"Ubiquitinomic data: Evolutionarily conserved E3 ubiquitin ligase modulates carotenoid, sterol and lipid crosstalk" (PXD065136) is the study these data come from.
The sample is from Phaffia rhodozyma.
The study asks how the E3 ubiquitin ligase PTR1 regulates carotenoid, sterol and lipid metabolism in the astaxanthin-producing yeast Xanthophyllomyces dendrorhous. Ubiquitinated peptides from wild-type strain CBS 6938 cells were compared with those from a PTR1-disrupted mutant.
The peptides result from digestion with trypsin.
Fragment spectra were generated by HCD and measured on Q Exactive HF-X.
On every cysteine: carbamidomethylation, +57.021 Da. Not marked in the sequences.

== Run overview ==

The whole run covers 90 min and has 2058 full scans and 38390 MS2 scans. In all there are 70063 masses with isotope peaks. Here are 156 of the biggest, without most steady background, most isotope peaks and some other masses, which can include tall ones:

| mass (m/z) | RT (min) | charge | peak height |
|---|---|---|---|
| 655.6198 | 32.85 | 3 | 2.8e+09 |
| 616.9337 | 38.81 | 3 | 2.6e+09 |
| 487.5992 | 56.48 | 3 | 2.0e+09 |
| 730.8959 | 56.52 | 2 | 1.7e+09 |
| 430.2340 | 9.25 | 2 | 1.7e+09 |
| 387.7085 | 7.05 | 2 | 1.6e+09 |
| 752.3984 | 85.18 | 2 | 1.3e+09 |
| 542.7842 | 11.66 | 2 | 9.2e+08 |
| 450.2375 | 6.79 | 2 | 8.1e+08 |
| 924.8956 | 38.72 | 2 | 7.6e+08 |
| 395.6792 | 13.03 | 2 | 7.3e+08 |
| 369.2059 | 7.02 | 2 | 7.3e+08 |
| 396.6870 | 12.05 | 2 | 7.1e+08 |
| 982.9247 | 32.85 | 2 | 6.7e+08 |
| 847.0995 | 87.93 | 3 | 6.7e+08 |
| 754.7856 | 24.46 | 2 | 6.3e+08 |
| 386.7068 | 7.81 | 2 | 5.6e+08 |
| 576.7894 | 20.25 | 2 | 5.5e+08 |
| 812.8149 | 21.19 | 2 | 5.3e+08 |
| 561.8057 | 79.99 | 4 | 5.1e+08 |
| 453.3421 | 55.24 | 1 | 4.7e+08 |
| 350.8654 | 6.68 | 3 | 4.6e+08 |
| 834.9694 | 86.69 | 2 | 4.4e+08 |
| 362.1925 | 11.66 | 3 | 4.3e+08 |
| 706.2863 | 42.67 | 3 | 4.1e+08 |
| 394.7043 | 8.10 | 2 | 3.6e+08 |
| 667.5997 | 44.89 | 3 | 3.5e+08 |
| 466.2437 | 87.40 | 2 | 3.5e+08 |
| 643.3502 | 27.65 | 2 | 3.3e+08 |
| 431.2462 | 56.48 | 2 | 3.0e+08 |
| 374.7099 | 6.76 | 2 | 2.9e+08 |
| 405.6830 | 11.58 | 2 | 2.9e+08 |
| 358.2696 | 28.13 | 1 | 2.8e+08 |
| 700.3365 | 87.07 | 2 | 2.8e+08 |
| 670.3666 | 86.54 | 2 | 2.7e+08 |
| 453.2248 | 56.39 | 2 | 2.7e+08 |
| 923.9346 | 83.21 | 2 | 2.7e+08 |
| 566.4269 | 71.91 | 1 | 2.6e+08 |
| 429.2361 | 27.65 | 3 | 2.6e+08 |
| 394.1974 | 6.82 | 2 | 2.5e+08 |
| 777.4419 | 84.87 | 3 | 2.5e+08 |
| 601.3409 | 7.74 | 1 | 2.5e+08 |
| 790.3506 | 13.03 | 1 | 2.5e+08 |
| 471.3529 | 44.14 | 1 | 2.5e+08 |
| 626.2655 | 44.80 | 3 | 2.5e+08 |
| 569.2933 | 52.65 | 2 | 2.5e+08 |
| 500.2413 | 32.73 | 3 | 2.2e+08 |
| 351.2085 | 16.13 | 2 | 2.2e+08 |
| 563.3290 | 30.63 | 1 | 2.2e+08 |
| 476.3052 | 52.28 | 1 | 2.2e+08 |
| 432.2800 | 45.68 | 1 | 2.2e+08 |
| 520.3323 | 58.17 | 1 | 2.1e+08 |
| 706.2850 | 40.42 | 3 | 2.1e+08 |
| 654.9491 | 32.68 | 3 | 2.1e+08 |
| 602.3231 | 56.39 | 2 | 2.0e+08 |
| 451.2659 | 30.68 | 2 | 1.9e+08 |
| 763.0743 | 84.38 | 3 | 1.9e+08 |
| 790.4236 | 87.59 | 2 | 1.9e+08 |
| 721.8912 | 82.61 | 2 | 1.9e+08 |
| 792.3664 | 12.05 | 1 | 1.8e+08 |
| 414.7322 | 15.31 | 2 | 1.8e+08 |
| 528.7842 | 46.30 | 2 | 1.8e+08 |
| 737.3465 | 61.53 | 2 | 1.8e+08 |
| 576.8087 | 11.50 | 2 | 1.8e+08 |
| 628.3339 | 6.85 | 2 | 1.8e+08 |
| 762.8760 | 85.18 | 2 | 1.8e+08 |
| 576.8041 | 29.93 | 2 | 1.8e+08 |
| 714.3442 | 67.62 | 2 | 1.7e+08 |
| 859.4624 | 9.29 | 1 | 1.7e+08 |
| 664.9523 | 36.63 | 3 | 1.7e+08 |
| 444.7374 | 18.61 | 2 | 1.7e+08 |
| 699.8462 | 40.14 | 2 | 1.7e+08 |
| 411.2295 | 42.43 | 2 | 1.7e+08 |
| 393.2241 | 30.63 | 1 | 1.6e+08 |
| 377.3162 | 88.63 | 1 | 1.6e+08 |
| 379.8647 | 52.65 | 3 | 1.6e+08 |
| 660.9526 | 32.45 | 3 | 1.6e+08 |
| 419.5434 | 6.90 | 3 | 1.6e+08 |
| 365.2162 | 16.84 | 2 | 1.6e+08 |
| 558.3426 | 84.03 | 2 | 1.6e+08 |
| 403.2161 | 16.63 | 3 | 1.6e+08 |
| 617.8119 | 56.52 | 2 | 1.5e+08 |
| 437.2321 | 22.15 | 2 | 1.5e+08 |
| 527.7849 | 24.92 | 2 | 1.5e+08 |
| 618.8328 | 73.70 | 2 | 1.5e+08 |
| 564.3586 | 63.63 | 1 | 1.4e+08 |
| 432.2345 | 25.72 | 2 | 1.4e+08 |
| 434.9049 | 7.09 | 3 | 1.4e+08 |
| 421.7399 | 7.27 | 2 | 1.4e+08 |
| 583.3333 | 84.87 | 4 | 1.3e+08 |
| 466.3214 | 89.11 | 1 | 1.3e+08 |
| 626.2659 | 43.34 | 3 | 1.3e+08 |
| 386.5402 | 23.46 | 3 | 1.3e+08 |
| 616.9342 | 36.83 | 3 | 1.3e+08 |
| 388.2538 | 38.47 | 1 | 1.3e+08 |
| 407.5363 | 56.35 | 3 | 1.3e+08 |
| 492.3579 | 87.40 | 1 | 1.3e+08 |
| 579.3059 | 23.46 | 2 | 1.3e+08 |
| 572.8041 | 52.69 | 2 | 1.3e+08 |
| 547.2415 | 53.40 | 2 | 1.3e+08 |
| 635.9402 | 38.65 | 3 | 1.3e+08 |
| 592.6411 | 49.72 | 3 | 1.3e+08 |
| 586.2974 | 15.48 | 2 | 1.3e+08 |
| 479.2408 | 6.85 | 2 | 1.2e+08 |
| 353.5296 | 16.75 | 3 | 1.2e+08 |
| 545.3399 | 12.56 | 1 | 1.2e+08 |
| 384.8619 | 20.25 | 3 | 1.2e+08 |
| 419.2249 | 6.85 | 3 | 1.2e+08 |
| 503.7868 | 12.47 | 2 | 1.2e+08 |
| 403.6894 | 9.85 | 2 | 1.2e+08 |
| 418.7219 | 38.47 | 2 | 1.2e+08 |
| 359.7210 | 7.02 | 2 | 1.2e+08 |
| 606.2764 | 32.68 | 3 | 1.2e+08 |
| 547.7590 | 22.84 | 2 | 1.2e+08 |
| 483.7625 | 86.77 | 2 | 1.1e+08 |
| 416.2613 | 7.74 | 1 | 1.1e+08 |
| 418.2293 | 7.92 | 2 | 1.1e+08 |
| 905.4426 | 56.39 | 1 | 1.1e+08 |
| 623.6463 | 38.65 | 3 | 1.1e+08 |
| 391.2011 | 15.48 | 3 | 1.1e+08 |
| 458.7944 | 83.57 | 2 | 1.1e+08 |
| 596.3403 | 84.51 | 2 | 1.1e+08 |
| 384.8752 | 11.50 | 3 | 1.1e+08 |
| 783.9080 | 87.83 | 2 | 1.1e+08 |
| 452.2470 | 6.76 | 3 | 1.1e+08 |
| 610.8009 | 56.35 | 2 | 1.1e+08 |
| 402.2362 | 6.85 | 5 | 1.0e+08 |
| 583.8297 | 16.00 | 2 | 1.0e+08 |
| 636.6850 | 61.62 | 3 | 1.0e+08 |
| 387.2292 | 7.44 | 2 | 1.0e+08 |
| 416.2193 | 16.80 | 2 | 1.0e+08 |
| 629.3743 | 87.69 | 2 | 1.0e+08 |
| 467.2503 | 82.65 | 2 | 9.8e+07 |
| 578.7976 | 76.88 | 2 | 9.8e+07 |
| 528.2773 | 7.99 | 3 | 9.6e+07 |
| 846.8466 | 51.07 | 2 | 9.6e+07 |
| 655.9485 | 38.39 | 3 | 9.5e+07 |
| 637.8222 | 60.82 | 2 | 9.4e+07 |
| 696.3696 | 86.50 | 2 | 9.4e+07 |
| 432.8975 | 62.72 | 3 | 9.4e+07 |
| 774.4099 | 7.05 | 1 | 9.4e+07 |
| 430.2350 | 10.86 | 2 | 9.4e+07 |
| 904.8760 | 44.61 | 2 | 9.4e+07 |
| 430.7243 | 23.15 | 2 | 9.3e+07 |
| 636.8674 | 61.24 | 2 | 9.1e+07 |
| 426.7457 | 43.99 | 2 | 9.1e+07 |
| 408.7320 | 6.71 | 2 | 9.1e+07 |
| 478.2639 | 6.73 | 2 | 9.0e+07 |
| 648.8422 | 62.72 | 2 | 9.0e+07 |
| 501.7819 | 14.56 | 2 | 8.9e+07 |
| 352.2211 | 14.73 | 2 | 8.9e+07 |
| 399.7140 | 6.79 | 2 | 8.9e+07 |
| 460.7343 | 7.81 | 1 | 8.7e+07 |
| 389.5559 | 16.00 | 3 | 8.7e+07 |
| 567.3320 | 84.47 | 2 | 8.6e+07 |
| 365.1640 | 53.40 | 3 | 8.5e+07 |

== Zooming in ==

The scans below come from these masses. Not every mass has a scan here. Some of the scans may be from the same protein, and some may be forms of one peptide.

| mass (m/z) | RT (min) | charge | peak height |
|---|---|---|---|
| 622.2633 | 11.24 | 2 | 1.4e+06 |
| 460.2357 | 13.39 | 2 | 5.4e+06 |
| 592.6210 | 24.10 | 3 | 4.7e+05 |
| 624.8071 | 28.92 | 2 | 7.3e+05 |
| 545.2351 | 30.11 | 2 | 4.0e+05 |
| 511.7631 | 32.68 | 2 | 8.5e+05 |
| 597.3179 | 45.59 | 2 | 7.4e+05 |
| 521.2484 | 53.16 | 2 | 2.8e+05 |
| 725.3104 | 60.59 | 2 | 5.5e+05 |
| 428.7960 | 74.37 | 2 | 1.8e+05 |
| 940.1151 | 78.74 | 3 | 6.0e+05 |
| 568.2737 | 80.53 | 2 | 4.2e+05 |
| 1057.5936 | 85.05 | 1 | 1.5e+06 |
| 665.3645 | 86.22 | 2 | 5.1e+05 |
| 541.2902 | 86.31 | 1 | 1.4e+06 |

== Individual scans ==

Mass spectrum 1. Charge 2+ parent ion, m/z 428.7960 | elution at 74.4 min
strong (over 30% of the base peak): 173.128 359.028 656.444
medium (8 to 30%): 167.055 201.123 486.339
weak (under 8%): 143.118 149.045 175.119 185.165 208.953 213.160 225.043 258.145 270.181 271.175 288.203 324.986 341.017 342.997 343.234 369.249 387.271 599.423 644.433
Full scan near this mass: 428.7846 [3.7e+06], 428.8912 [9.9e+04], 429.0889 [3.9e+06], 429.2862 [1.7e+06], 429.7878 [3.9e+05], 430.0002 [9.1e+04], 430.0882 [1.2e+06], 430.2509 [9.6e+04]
Identified fragments:
y6 644.433
b2 213.160
a2 185.165
Peptide candidates:
  LVLAIISK, toss-up, 60%
Protein: Spindle assembly checkpoint protein (A0A0F7SXW4, Phaffia rhodozyma), if the peptide is right
Probable co-eluting peptide: SLGLVVLR (2+, m/z 428.78): y1 175.119, b2 201.123, b3 258.145, y2 288.203, y3 387.271, y4 486.339, y5 599.423, y6 656.444

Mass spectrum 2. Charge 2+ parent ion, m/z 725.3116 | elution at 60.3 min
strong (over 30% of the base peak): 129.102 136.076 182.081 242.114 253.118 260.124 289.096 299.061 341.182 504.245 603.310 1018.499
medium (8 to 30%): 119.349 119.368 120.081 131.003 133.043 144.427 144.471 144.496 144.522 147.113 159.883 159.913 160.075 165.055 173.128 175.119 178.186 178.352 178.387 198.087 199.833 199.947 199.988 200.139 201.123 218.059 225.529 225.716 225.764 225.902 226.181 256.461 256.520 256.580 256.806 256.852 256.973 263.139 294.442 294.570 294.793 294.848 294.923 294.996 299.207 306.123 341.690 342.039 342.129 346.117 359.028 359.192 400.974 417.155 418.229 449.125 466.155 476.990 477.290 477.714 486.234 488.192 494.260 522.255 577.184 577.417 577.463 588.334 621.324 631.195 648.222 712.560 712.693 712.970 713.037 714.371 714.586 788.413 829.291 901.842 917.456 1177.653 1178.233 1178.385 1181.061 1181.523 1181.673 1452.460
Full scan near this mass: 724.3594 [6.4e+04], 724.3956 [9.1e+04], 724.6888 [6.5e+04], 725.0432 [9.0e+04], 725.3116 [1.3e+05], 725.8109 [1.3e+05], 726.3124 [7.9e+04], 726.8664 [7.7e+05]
Identified fragments: -
Peptide candidates: unknown

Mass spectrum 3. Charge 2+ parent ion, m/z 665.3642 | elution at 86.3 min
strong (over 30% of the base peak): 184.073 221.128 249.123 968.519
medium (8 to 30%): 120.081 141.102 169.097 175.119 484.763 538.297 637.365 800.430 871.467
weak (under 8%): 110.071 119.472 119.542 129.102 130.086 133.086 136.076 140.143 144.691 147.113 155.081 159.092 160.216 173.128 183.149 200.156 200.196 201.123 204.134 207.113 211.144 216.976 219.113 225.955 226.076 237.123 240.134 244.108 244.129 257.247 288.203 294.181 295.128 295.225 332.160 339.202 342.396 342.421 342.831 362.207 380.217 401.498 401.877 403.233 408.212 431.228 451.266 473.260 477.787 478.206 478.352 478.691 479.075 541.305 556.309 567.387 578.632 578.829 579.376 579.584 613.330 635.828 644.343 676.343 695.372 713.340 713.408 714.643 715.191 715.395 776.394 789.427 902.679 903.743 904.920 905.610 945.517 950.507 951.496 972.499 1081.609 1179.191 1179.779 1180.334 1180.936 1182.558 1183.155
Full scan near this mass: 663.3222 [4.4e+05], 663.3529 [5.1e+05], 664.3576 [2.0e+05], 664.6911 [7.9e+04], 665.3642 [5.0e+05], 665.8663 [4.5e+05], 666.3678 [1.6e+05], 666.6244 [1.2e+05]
Identified fragments:
y1 175.119
y2 288.203
y3 451.266
y4 538.297
y5 637.365
y6 800.430
y7 871.467
y8 968.519
y8++ 484.763
y9 1081.609
y9++ 541.305
b2 249.123
b3 362.207
y8-H2O 950.507
y8-NH3 951.496
a2 221.128
internal PA-CO 141.102
internal PA 169.097
internal IP-CO 183.149
internal IP 211.144
internal PAY 332.160
internal PAYV 431.228
Imm-F 120.081
Imm-Y 136.076
Peptide candidates:
  TFIPAYVSYLR, near certain, 99%
Protein: Peptide:N-glycanase (A0A0F7SNG7, Phaffia rhodozyma)

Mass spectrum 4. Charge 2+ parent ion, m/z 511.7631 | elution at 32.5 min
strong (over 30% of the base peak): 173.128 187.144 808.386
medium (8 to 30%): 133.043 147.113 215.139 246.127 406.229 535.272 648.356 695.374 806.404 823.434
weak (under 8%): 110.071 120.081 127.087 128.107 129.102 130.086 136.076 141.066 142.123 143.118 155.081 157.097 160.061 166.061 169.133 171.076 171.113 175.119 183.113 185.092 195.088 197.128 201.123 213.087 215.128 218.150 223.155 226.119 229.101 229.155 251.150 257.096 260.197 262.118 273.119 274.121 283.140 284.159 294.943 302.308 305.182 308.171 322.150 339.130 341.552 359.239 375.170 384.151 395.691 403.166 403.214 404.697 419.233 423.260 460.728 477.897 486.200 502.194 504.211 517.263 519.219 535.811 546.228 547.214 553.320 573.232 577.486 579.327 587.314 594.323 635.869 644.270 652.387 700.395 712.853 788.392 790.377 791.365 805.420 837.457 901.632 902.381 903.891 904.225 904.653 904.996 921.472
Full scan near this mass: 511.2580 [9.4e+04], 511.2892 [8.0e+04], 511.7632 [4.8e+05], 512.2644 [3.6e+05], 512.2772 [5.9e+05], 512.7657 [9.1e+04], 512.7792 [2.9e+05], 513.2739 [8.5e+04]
Identified fragments:
y1 147.113
y2 218.150
y3 305.182
y4 406.229
y5 535.272
y6 648.356
y7 808.386
y7++ 404.697
y8 921.472
b2 215.139
b3 375.170
y1-H2O 129.102
y1-NH3 130.086
y2-NH3 201.123
y5-H2O 517.263
y7-H2O 790.377
y7-NH3 791.365
y7-H2O++ 395.691
b2-H2O 197.128
a2 187.144
internal IC-CO 246.127
internal IC 274.121
internal CIE 403.166
internal CIET 504.211
Imm-C(cam) 133.043
Peptide candidates:
  TICIETSAK, near certain, 99%
Protein: Ras-like protein (A0A0F7SQ60, Phaffia rhodozyma)

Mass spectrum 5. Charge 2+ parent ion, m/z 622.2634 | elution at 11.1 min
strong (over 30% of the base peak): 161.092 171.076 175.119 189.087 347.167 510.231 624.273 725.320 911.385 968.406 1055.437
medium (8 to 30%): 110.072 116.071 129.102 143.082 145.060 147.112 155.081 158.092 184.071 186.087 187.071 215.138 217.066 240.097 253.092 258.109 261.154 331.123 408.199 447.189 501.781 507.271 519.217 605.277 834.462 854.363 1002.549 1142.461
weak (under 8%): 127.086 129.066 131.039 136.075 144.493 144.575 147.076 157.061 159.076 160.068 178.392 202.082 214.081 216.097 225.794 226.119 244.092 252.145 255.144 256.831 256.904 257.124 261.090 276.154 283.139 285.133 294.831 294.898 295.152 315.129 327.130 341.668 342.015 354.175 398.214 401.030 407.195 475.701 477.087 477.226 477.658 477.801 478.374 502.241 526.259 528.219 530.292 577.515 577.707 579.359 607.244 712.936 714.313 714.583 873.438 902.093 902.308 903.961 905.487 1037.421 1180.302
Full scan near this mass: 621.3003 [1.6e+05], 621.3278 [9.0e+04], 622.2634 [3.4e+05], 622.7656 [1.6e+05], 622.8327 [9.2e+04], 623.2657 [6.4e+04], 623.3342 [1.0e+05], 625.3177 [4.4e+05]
Identified fragments:
y1 175.119
y3 347.167
y4 510.231
y5 624.273
y6 725.320
y7 854.363
y8 911.385
y9 968.406
y10 1055.437
y10++ 528.219
y11 1142.461
b2 189.087
y1-NH3 158.092
y5-NH3 607.244
y8-H2O++ 447.189
y9-H2O++ 475.701
y10-H2O 1037.421
y10-H2O++ 519.217
b2-H2O 171.076
b3-H2O 258.109
b4-H2O 315.129
a2 161.092
internal SG 145.060
internal GE-CO 159.076
internal SGG-H2O 184.071
internal GE 187.071
internal SGG 202.082
internal TN 216.097
internal GGE 244.092
internal SGGE 331.123
Imm-Y 136.075
Peptide candidates:
  TSSGGETNYGDR, near certain, 99%
Protein: Uncharacterized protein (A0A0F7STM7, Phaffia rhodozyma)

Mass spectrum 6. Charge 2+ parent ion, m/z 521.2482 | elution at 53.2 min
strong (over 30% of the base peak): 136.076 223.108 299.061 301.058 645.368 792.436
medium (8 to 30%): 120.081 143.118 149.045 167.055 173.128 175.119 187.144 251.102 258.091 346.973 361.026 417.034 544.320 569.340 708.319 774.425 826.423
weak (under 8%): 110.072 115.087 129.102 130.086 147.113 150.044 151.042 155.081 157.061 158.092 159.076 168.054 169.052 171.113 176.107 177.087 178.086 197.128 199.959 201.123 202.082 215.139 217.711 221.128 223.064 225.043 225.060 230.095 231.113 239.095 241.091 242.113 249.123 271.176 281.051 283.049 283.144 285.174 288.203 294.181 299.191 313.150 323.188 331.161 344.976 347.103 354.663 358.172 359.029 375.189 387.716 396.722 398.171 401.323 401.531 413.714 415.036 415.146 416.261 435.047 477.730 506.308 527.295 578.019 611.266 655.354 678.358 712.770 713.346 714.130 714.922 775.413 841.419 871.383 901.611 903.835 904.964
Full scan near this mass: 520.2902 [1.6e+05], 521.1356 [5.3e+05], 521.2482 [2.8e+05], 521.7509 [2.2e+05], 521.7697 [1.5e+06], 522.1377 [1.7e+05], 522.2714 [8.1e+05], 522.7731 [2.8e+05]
Identified fragments:
y1 147.113
y2 294.181
y5 611.266
y6 708.319
y6++ 354.663
y7 871.383
b2 171.113
y1-H2O 129.102
y1-NH3 130.086
a2 143.118
Imm-F 120.081
Imm-Y 136.076
Peptide candidates:
  GIYPSDDFK, very likely, 90%
Protein: Spindle assembly checkpoint protein (A0A0F7SXW4, Phaffia rhodozyma)
Probable co-eluting peptide: SYFTQQLR (2+, m/z 521.77): y1 175.119, b2 251.102, y2 288.203, b3 398.171, y3 416.261, y4 544.320, y5 645.368, y6 792.436

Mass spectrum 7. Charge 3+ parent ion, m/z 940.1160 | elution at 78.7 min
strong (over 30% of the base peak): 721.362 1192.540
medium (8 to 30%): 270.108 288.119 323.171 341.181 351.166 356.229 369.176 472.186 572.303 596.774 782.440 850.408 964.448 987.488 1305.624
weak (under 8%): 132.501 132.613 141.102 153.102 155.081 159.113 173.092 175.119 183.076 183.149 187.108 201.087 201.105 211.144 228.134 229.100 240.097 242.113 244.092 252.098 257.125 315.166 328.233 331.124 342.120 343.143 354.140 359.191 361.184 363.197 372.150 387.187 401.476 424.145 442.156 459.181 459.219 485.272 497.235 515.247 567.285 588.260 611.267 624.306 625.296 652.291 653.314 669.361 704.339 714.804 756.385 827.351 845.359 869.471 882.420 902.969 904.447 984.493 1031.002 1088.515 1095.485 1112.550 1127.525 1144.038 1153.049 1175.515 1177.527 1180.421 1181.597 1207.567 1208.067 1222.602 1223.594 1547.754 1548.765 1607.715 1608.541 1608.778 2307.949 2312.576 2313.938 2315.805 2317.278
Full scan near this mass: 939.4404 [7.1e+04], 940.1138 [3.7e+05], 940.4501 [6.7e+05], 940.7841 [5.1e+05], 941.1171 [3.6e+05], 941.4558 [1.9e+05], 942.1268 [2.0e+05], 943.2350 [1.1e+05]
Identified fragments:
y1 175.119
y3 363.197
y5 567.285
y6 624.306
y7 721.362
y7++ 361.184
y8 850.408
y9 964.448
y10 1095.485
y11 1192.540
y11++ 596.774
y12 1305.624
y12++ 653.314
y13 1547.754
y15++ 882.420
y17++ 987.488
y18++ 1031.002
y19++ 1088.515
b2 201.087
b3 288.119
b4 387.187
b5 515.247
b8 845.359
y7-NH3 704.339
y11-NH3 1175.515
y11-NH3++ 588.260
y20-NH3++ 1144.038
y21-H2O++ 1207.567
y21-NH3++ 1208.067
b2-H2O 183.076
b3-H2O 270.108
b4-H2O 369.176
b5-H2O 497.235
b6-H2O 625.296
b8-H2O 827.351
b14-H2O 1608.778
a2 173.092
a4 359.191
internal PG 155.081
internal SV-CO 159.113
internal PL-CO 183.149
internal SV 187.108
internal PM-CO 201.105
internal PL 211.144
internal VQ 228.134
internal PM 229.100
internal QD 244.092
internal QQ 257.125
internal SVQ 315.166
internal K[+114.0429]L-CO 328.233
internal QDS 331.124
internal PMN 343.143
internal K[+114.0429]L 356.229
internal QQD 372.150
internal QQDS 459.181
internal SEK[+114.0429] 459.219
internal PMNE 472.186
internal EK[+114.0429]L 485.272
internal LSEK[+114.0429] 572.303
internal PLSEK[+114.0429]L 782.440
y13 isotope 1548.765
Peptide candidates:
  EASVQQDSPLSEK[+114.0429]LPMNEPGGFSTR, near certain, 99%
Protein: Mg2 transporter protein, CorA-like/Zinc transport protein ZntB (A0A0F7SPQ6, Phaffia rhodozyma)

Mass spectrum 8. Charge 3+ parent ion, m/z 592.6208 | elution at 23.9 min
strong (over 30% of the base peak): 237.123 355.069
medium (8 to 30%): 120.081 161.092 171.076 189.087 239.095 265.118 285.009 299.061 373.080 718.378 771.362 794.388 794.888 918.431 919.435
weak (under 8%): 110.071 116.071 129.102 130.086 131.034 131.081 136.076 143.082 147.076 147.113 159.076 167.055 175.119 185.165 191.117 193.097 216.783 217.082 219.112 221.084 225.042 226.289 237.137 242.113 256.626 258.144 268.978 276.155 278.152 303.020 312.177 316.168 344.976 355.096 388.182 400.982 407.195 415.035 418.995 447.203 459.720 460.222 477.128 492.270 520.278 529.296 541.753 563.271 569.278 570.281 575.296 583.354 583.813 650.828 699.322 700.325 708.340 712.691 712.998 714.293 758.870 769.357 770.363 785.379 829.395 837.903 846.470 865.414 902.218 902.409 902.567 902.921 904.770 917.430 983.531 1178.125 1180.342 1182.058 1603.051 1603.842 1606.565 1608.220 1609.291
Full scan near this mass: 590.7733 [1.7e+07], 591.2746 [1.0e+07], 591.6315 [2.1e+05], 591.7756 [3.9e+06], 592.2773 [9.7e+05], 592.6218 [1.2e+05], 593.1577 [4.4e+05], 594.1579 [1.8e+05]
Identified fragments:
y1 147.113
y2 276.155
y3 407.195
y4 520.278
y6 718.378
y7 846.470
y8 983.531
y8++ 492.270
y11++ 650.828
y12++ 708.340
y13++ 758.870
y14++ 794.388
y15++ 837.903
b2 189.087
y1-H2O 129.102
y1-NH3 130.086
y2-H2O 258.144
y14-H2O++ 785.379
y15-NH3++ 829.395
b2-H2O 171.076
b3-H2O 242.113
a2 161.092
Imm-H 110.071
y14++ isotope 794.888
Peptide candidates:
  TSATDTTDHKPTLMEK, near certain, 99%
Protein: Uncharacterized protein (A0A0F7STM7, Phaffia rhodozyma)

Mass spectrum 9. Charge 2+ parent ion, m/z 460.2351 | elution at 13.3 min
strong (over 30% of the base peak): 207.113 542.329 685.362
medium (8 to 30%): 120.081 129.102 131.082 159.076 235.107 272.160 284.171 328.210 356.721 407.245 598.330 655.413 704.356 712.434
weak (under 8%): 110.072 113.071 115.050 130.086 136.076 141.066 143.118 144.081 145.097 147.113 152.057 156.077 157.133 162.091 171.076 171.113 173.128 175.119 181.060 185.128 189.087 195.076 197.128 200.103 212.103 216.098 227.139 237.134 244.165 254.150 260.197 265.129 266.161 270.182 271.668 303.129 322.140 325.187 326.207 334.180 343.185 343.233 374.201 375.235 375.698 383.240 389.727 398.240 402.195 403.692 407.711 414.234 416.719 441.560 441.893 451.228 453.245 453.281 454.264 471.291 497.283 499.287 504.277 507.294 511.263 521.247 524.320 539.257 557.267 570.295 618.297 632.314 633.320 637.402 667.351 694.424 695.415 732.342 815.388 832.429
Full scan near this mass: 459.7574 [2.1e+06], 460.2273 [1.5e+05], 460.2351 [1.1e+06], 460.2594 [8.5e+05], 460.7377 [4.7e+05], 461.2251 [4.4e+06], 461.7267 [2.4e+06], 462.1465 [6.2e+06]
Identified fragments:
y1 147.113
y2 284.171
y3 383.240
y4 497.283
y5 598.330
y6 685.362
y6++ 343.185
y7 832.429
y7++ 416.719
b2 235.107
b3 322.140
y1-H2O 129.102
y1-NH3 130.086
y2-H2O 266.161
y6-H2O 667.351
y6-H2O++ 334.180
y7-H2O++ 407.711
a2 207.113
precursor-H2O++ 451.228
internal STN 303.129
internal STNV 402.195
Imm-H 110.072
Imm-F 120.081
Peptide candidates:
  SFSTNVHK, near certain, 99%
Protein: Spindle assembly checkpoint protein (A0A0F7SXW4, Phaffia rhodozyma)

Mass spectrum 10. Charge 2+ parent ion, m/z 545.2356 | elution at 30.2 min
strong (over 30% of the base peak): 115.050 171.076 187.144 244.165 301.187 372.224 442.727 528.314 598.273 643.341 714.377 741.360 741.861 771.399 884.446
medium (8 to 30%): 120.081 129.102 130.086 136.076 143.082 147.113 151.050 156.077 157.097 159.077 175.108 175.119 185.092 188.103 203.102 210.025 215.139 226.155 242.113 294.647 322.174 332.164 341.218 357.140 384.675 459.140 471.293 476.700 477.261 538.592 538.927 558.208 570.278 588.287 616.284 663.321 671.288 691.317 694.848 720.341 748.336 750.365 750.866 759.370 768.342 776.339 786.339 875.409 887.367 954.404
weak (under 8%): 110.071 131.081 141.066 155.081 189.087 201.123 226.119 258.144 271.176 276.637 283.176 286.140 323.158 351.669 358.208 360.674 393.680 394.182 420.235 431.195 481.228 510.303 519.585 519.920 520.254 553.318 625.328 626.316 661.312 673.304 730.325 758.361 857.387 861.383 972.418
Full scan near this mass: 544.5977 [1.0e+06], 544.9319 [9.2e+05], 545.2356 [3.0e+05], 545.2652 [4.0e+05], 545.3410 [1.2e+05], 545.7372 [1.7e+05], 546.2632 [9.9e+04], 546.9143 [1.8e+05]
Identified fragments: -
Peptide candidates: none found

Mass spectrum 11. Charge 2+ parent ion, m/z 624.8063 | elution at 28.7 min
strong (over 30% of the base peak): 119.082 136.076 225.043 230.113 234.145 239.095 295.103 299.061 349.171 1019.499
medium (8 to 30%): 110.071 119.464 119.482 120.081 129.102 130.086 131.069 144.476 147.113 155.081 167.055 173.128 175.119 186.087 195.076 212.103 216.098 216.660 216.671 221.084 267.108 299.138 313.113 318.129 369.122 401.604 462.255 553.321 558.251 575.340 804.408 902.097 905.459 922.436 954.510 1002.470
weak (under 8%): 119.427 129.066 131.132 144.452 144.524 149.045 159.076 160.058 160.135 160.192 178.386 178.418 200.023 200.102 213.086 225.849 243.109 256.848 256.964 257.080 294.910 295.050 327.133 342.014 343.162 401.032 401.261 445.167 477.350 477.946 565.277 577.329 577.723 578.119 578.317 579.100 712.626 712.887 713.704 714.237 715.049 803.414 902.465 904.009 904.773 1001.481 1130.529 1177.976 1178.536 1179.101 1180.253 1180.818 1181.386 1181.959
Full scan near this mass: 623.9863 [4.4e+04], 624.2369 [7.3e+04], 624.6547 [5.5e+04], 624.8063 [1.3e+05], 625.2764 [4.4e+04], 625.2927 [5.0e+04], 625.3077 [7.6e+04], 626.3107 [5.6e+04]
Identified fragments:
y1 147.113
y2 234.145
y3 349.171
y4 462.255
y5 575.340
y7 804.408
y8 905.459
y9 1019.499
b2 230.113
y1-H2O 129.102
y1-NH3 130.086
y9-H2O 1001.481
y9-NH3 1002.470
y10-NH3 1130.529
y10-H2O++ 565.277
b2-H2O 212.103
b2-NH3 213.086
b3-NH3 327.133
internal NDL 343.162
internal NTND 445.167
Peptide candidates:
  TQNTNDLIDSK, near certain, 99%
Protein: Uncharacterized protein (A0A0F7STM7, Phaffia rhodozyma)

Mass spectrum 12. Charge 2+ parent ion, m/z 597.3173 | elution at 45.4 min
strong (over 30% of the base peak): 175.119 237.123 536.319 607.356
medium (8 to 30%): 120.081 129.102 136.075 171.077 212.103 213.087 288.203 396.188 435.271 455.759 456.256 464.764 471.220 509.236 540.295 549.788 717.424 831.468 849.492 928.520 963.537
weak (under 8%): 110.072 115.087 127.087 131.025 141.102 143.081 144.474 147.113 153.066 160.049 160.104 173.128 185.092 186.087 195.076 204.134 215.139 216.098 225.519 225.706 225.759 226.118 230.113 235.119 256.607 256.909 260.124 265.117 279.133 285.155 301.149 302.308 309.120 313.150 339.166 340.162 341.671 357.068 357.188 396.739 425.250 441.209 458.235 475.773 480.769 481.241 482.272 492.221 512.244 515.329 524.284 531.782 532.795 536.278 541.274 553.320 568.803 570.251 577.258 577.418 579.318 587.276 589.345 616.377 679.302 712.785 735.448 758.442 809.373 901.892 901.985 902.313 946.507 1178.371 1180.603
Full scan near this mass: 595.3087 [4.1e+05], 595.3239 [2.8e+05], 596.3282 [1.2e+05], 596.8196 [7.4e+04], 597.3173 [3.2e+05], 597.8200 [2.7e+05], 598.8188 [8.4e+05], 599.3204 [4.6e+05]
Identified fragments:
y1 175.119
y2 288.203
y3 435.271
y4 536.319
y5 607.356
y6 849.492
y6++ 425.250
y7 963.537
y7++ 482.272
y8++ 532.795
b4 587.276
y5-H2O 589.345
y7-NH3 946.507
y8-NH3++ 524.284
b2-H2O 213.087
b4-NH3 570.251
internal TNK[+114.0429] 458.235
Imm-F 120.081
Peptide candidates:
  [+42.0106]-STNK[+114.0429]ATFLR, near certain, 99%
Protein: Ras-like protein (A0A0F7SQ60, Phaffia rhodozyma)
Probable co-eluting peptide: TYPNTTGGIIR (2+, m/z 596.82): b2 265.117, y5 515.329, b5 577.258, y6 616.377, y7 717.424, y8 831.468, y9 928.520

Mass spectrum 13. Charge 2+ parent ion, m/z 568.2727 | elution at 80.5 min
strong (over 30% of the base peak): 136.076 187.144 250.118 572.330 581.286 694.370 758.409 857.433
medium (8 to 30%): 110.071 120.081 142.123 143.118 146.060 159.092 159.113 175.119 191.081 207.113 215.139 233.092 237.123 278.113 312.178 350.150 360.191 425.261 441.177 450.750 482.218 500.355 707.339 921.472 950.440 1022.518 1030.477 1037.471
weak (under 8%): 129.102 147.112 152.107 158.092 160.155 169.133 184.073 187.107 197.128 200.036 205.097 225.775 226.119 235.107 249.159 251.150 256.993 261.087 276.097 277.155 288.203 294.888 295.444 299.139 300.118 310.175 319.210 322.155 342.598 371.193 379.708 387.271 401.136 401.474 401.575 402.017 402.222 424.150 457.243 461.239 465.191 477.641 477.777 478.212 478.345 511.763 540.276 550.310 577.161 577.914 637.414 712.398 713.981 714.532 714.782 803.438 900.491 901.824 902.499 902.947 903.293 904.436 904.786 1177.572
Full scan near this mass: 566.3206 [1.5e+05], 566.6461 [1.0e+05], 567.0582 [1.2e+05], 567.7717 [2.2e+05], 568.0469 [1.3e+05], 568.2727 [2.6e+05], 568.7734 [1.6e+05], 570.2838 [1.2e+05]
Identified fragments:
y1 175.119
y3 482.218
y4 581.286
y5 694.370
y6 857.433
b2 278.113
b3 441.177
y1-NH3 158.092
y3-NH3 465.191
b2-NH3 261.087
b3-NH3 424.150
a2 250.118
Imm-F 120.081
Imm-Y 136.076
Peptide candidates:
  NYYLVCFR as its M+1 isotope, near certain, 98%
Protein: Mg2 transporter protein, CorA-like/Zinc transport protein ZntB (A0A0F7SPQ6, Phaffia rhodozyma)

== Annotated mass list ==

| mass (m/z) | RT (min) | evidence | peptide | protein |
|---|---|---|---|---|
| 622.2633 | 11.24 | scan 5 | TSSGGETNYGDR | Uncharacterized protein (A0A0F7STM7) |
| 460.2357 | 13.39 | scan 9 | SFSTNVHK | Spindle assembly checkpoint protein (A0A0F7SXW4) |
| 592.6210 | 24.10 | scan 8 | TSATDTTDHKPTLMEK | Uncharacterized protein (A0A0F7STM7) |
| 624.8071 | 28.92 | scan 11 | TQNTNDLIDSK | Uncharacterized protein (A0A0F7STM7) |
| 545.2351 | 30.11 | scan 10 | unassigned | - |
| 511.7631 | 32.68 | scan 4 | TICIETSAK | Ras-like protein (A0A0F7SQ60) |
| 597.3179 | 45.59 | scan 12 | [+42.0106]-STNK[+114.0429]ATFLR | Ras-like protein (A0A0F7SQ60) |
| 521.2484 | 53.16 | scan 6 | GIYPSDDFK | Spindle assembly checkpoint protein (A0A0F7SXW4) |
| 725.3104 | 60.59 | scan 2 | unassigned | - |
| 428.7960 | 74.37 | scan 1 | LVLAIISK (uncertain) | Spindle assembly checkpoint protein (A0A0F7SXW4), if the peptide is right |
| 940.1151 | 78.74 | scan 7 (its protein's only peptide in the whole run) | EASVQQDSPLSEK[+114.0429]LPMNEPGGFSTR | Mg2 transporter protein, CorA-like/Zinc transport protein ZntB (A0A0F7SPQ6) (rests on one peptide) |
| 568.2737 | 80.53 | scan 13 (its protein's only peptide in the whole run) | NYYLVCFR as its M+1 isotope | Mg2 transporter protein, CorA-like/Zinc transport protein ZntB (A0A0F7SPQ6) (rests on one peptide) |
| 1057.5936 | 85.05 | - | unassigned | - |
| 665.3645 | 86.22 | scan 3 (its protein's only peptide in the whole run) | TFIPAYVSYLR | Peptide:N-glycanase (A0A0F7SNG7) (rests on one peptide) |
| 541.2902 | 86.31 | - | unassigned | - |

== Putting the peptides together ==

- Scans 4 and 12: 2 peptides of Ras-like protein (A0A0F7SQ60, Phaffia rhodozyma). These scans cover residues 2-10 and 148-156 of its 242 residues.
- Scans 5, 8 and 11: 3 peptides of Uncharacterized protein (A0A0F7STM7, Phaffia rhodozyma). These scans cover residues 24-35, 234-244 and 291-306 of its 311 residues.
- Scans 6 and 9: 2 peptides of Spindle assembly checkpoint protein (A0A0F7SXW4, Phaffia rhodozyma). These scans cover residues 36-44 and 205-212 of its 222 residues. Scan 1 may belong here too.
- Scans 7 and 13: 2 peptides of Mg2 transporter protein, CorA-like/Zinc transport protein ZntB (A0A0F7SPQ6, Phaffia rhodozyma). These scans cover residues 305-329 and 602-609 of its 895 residues.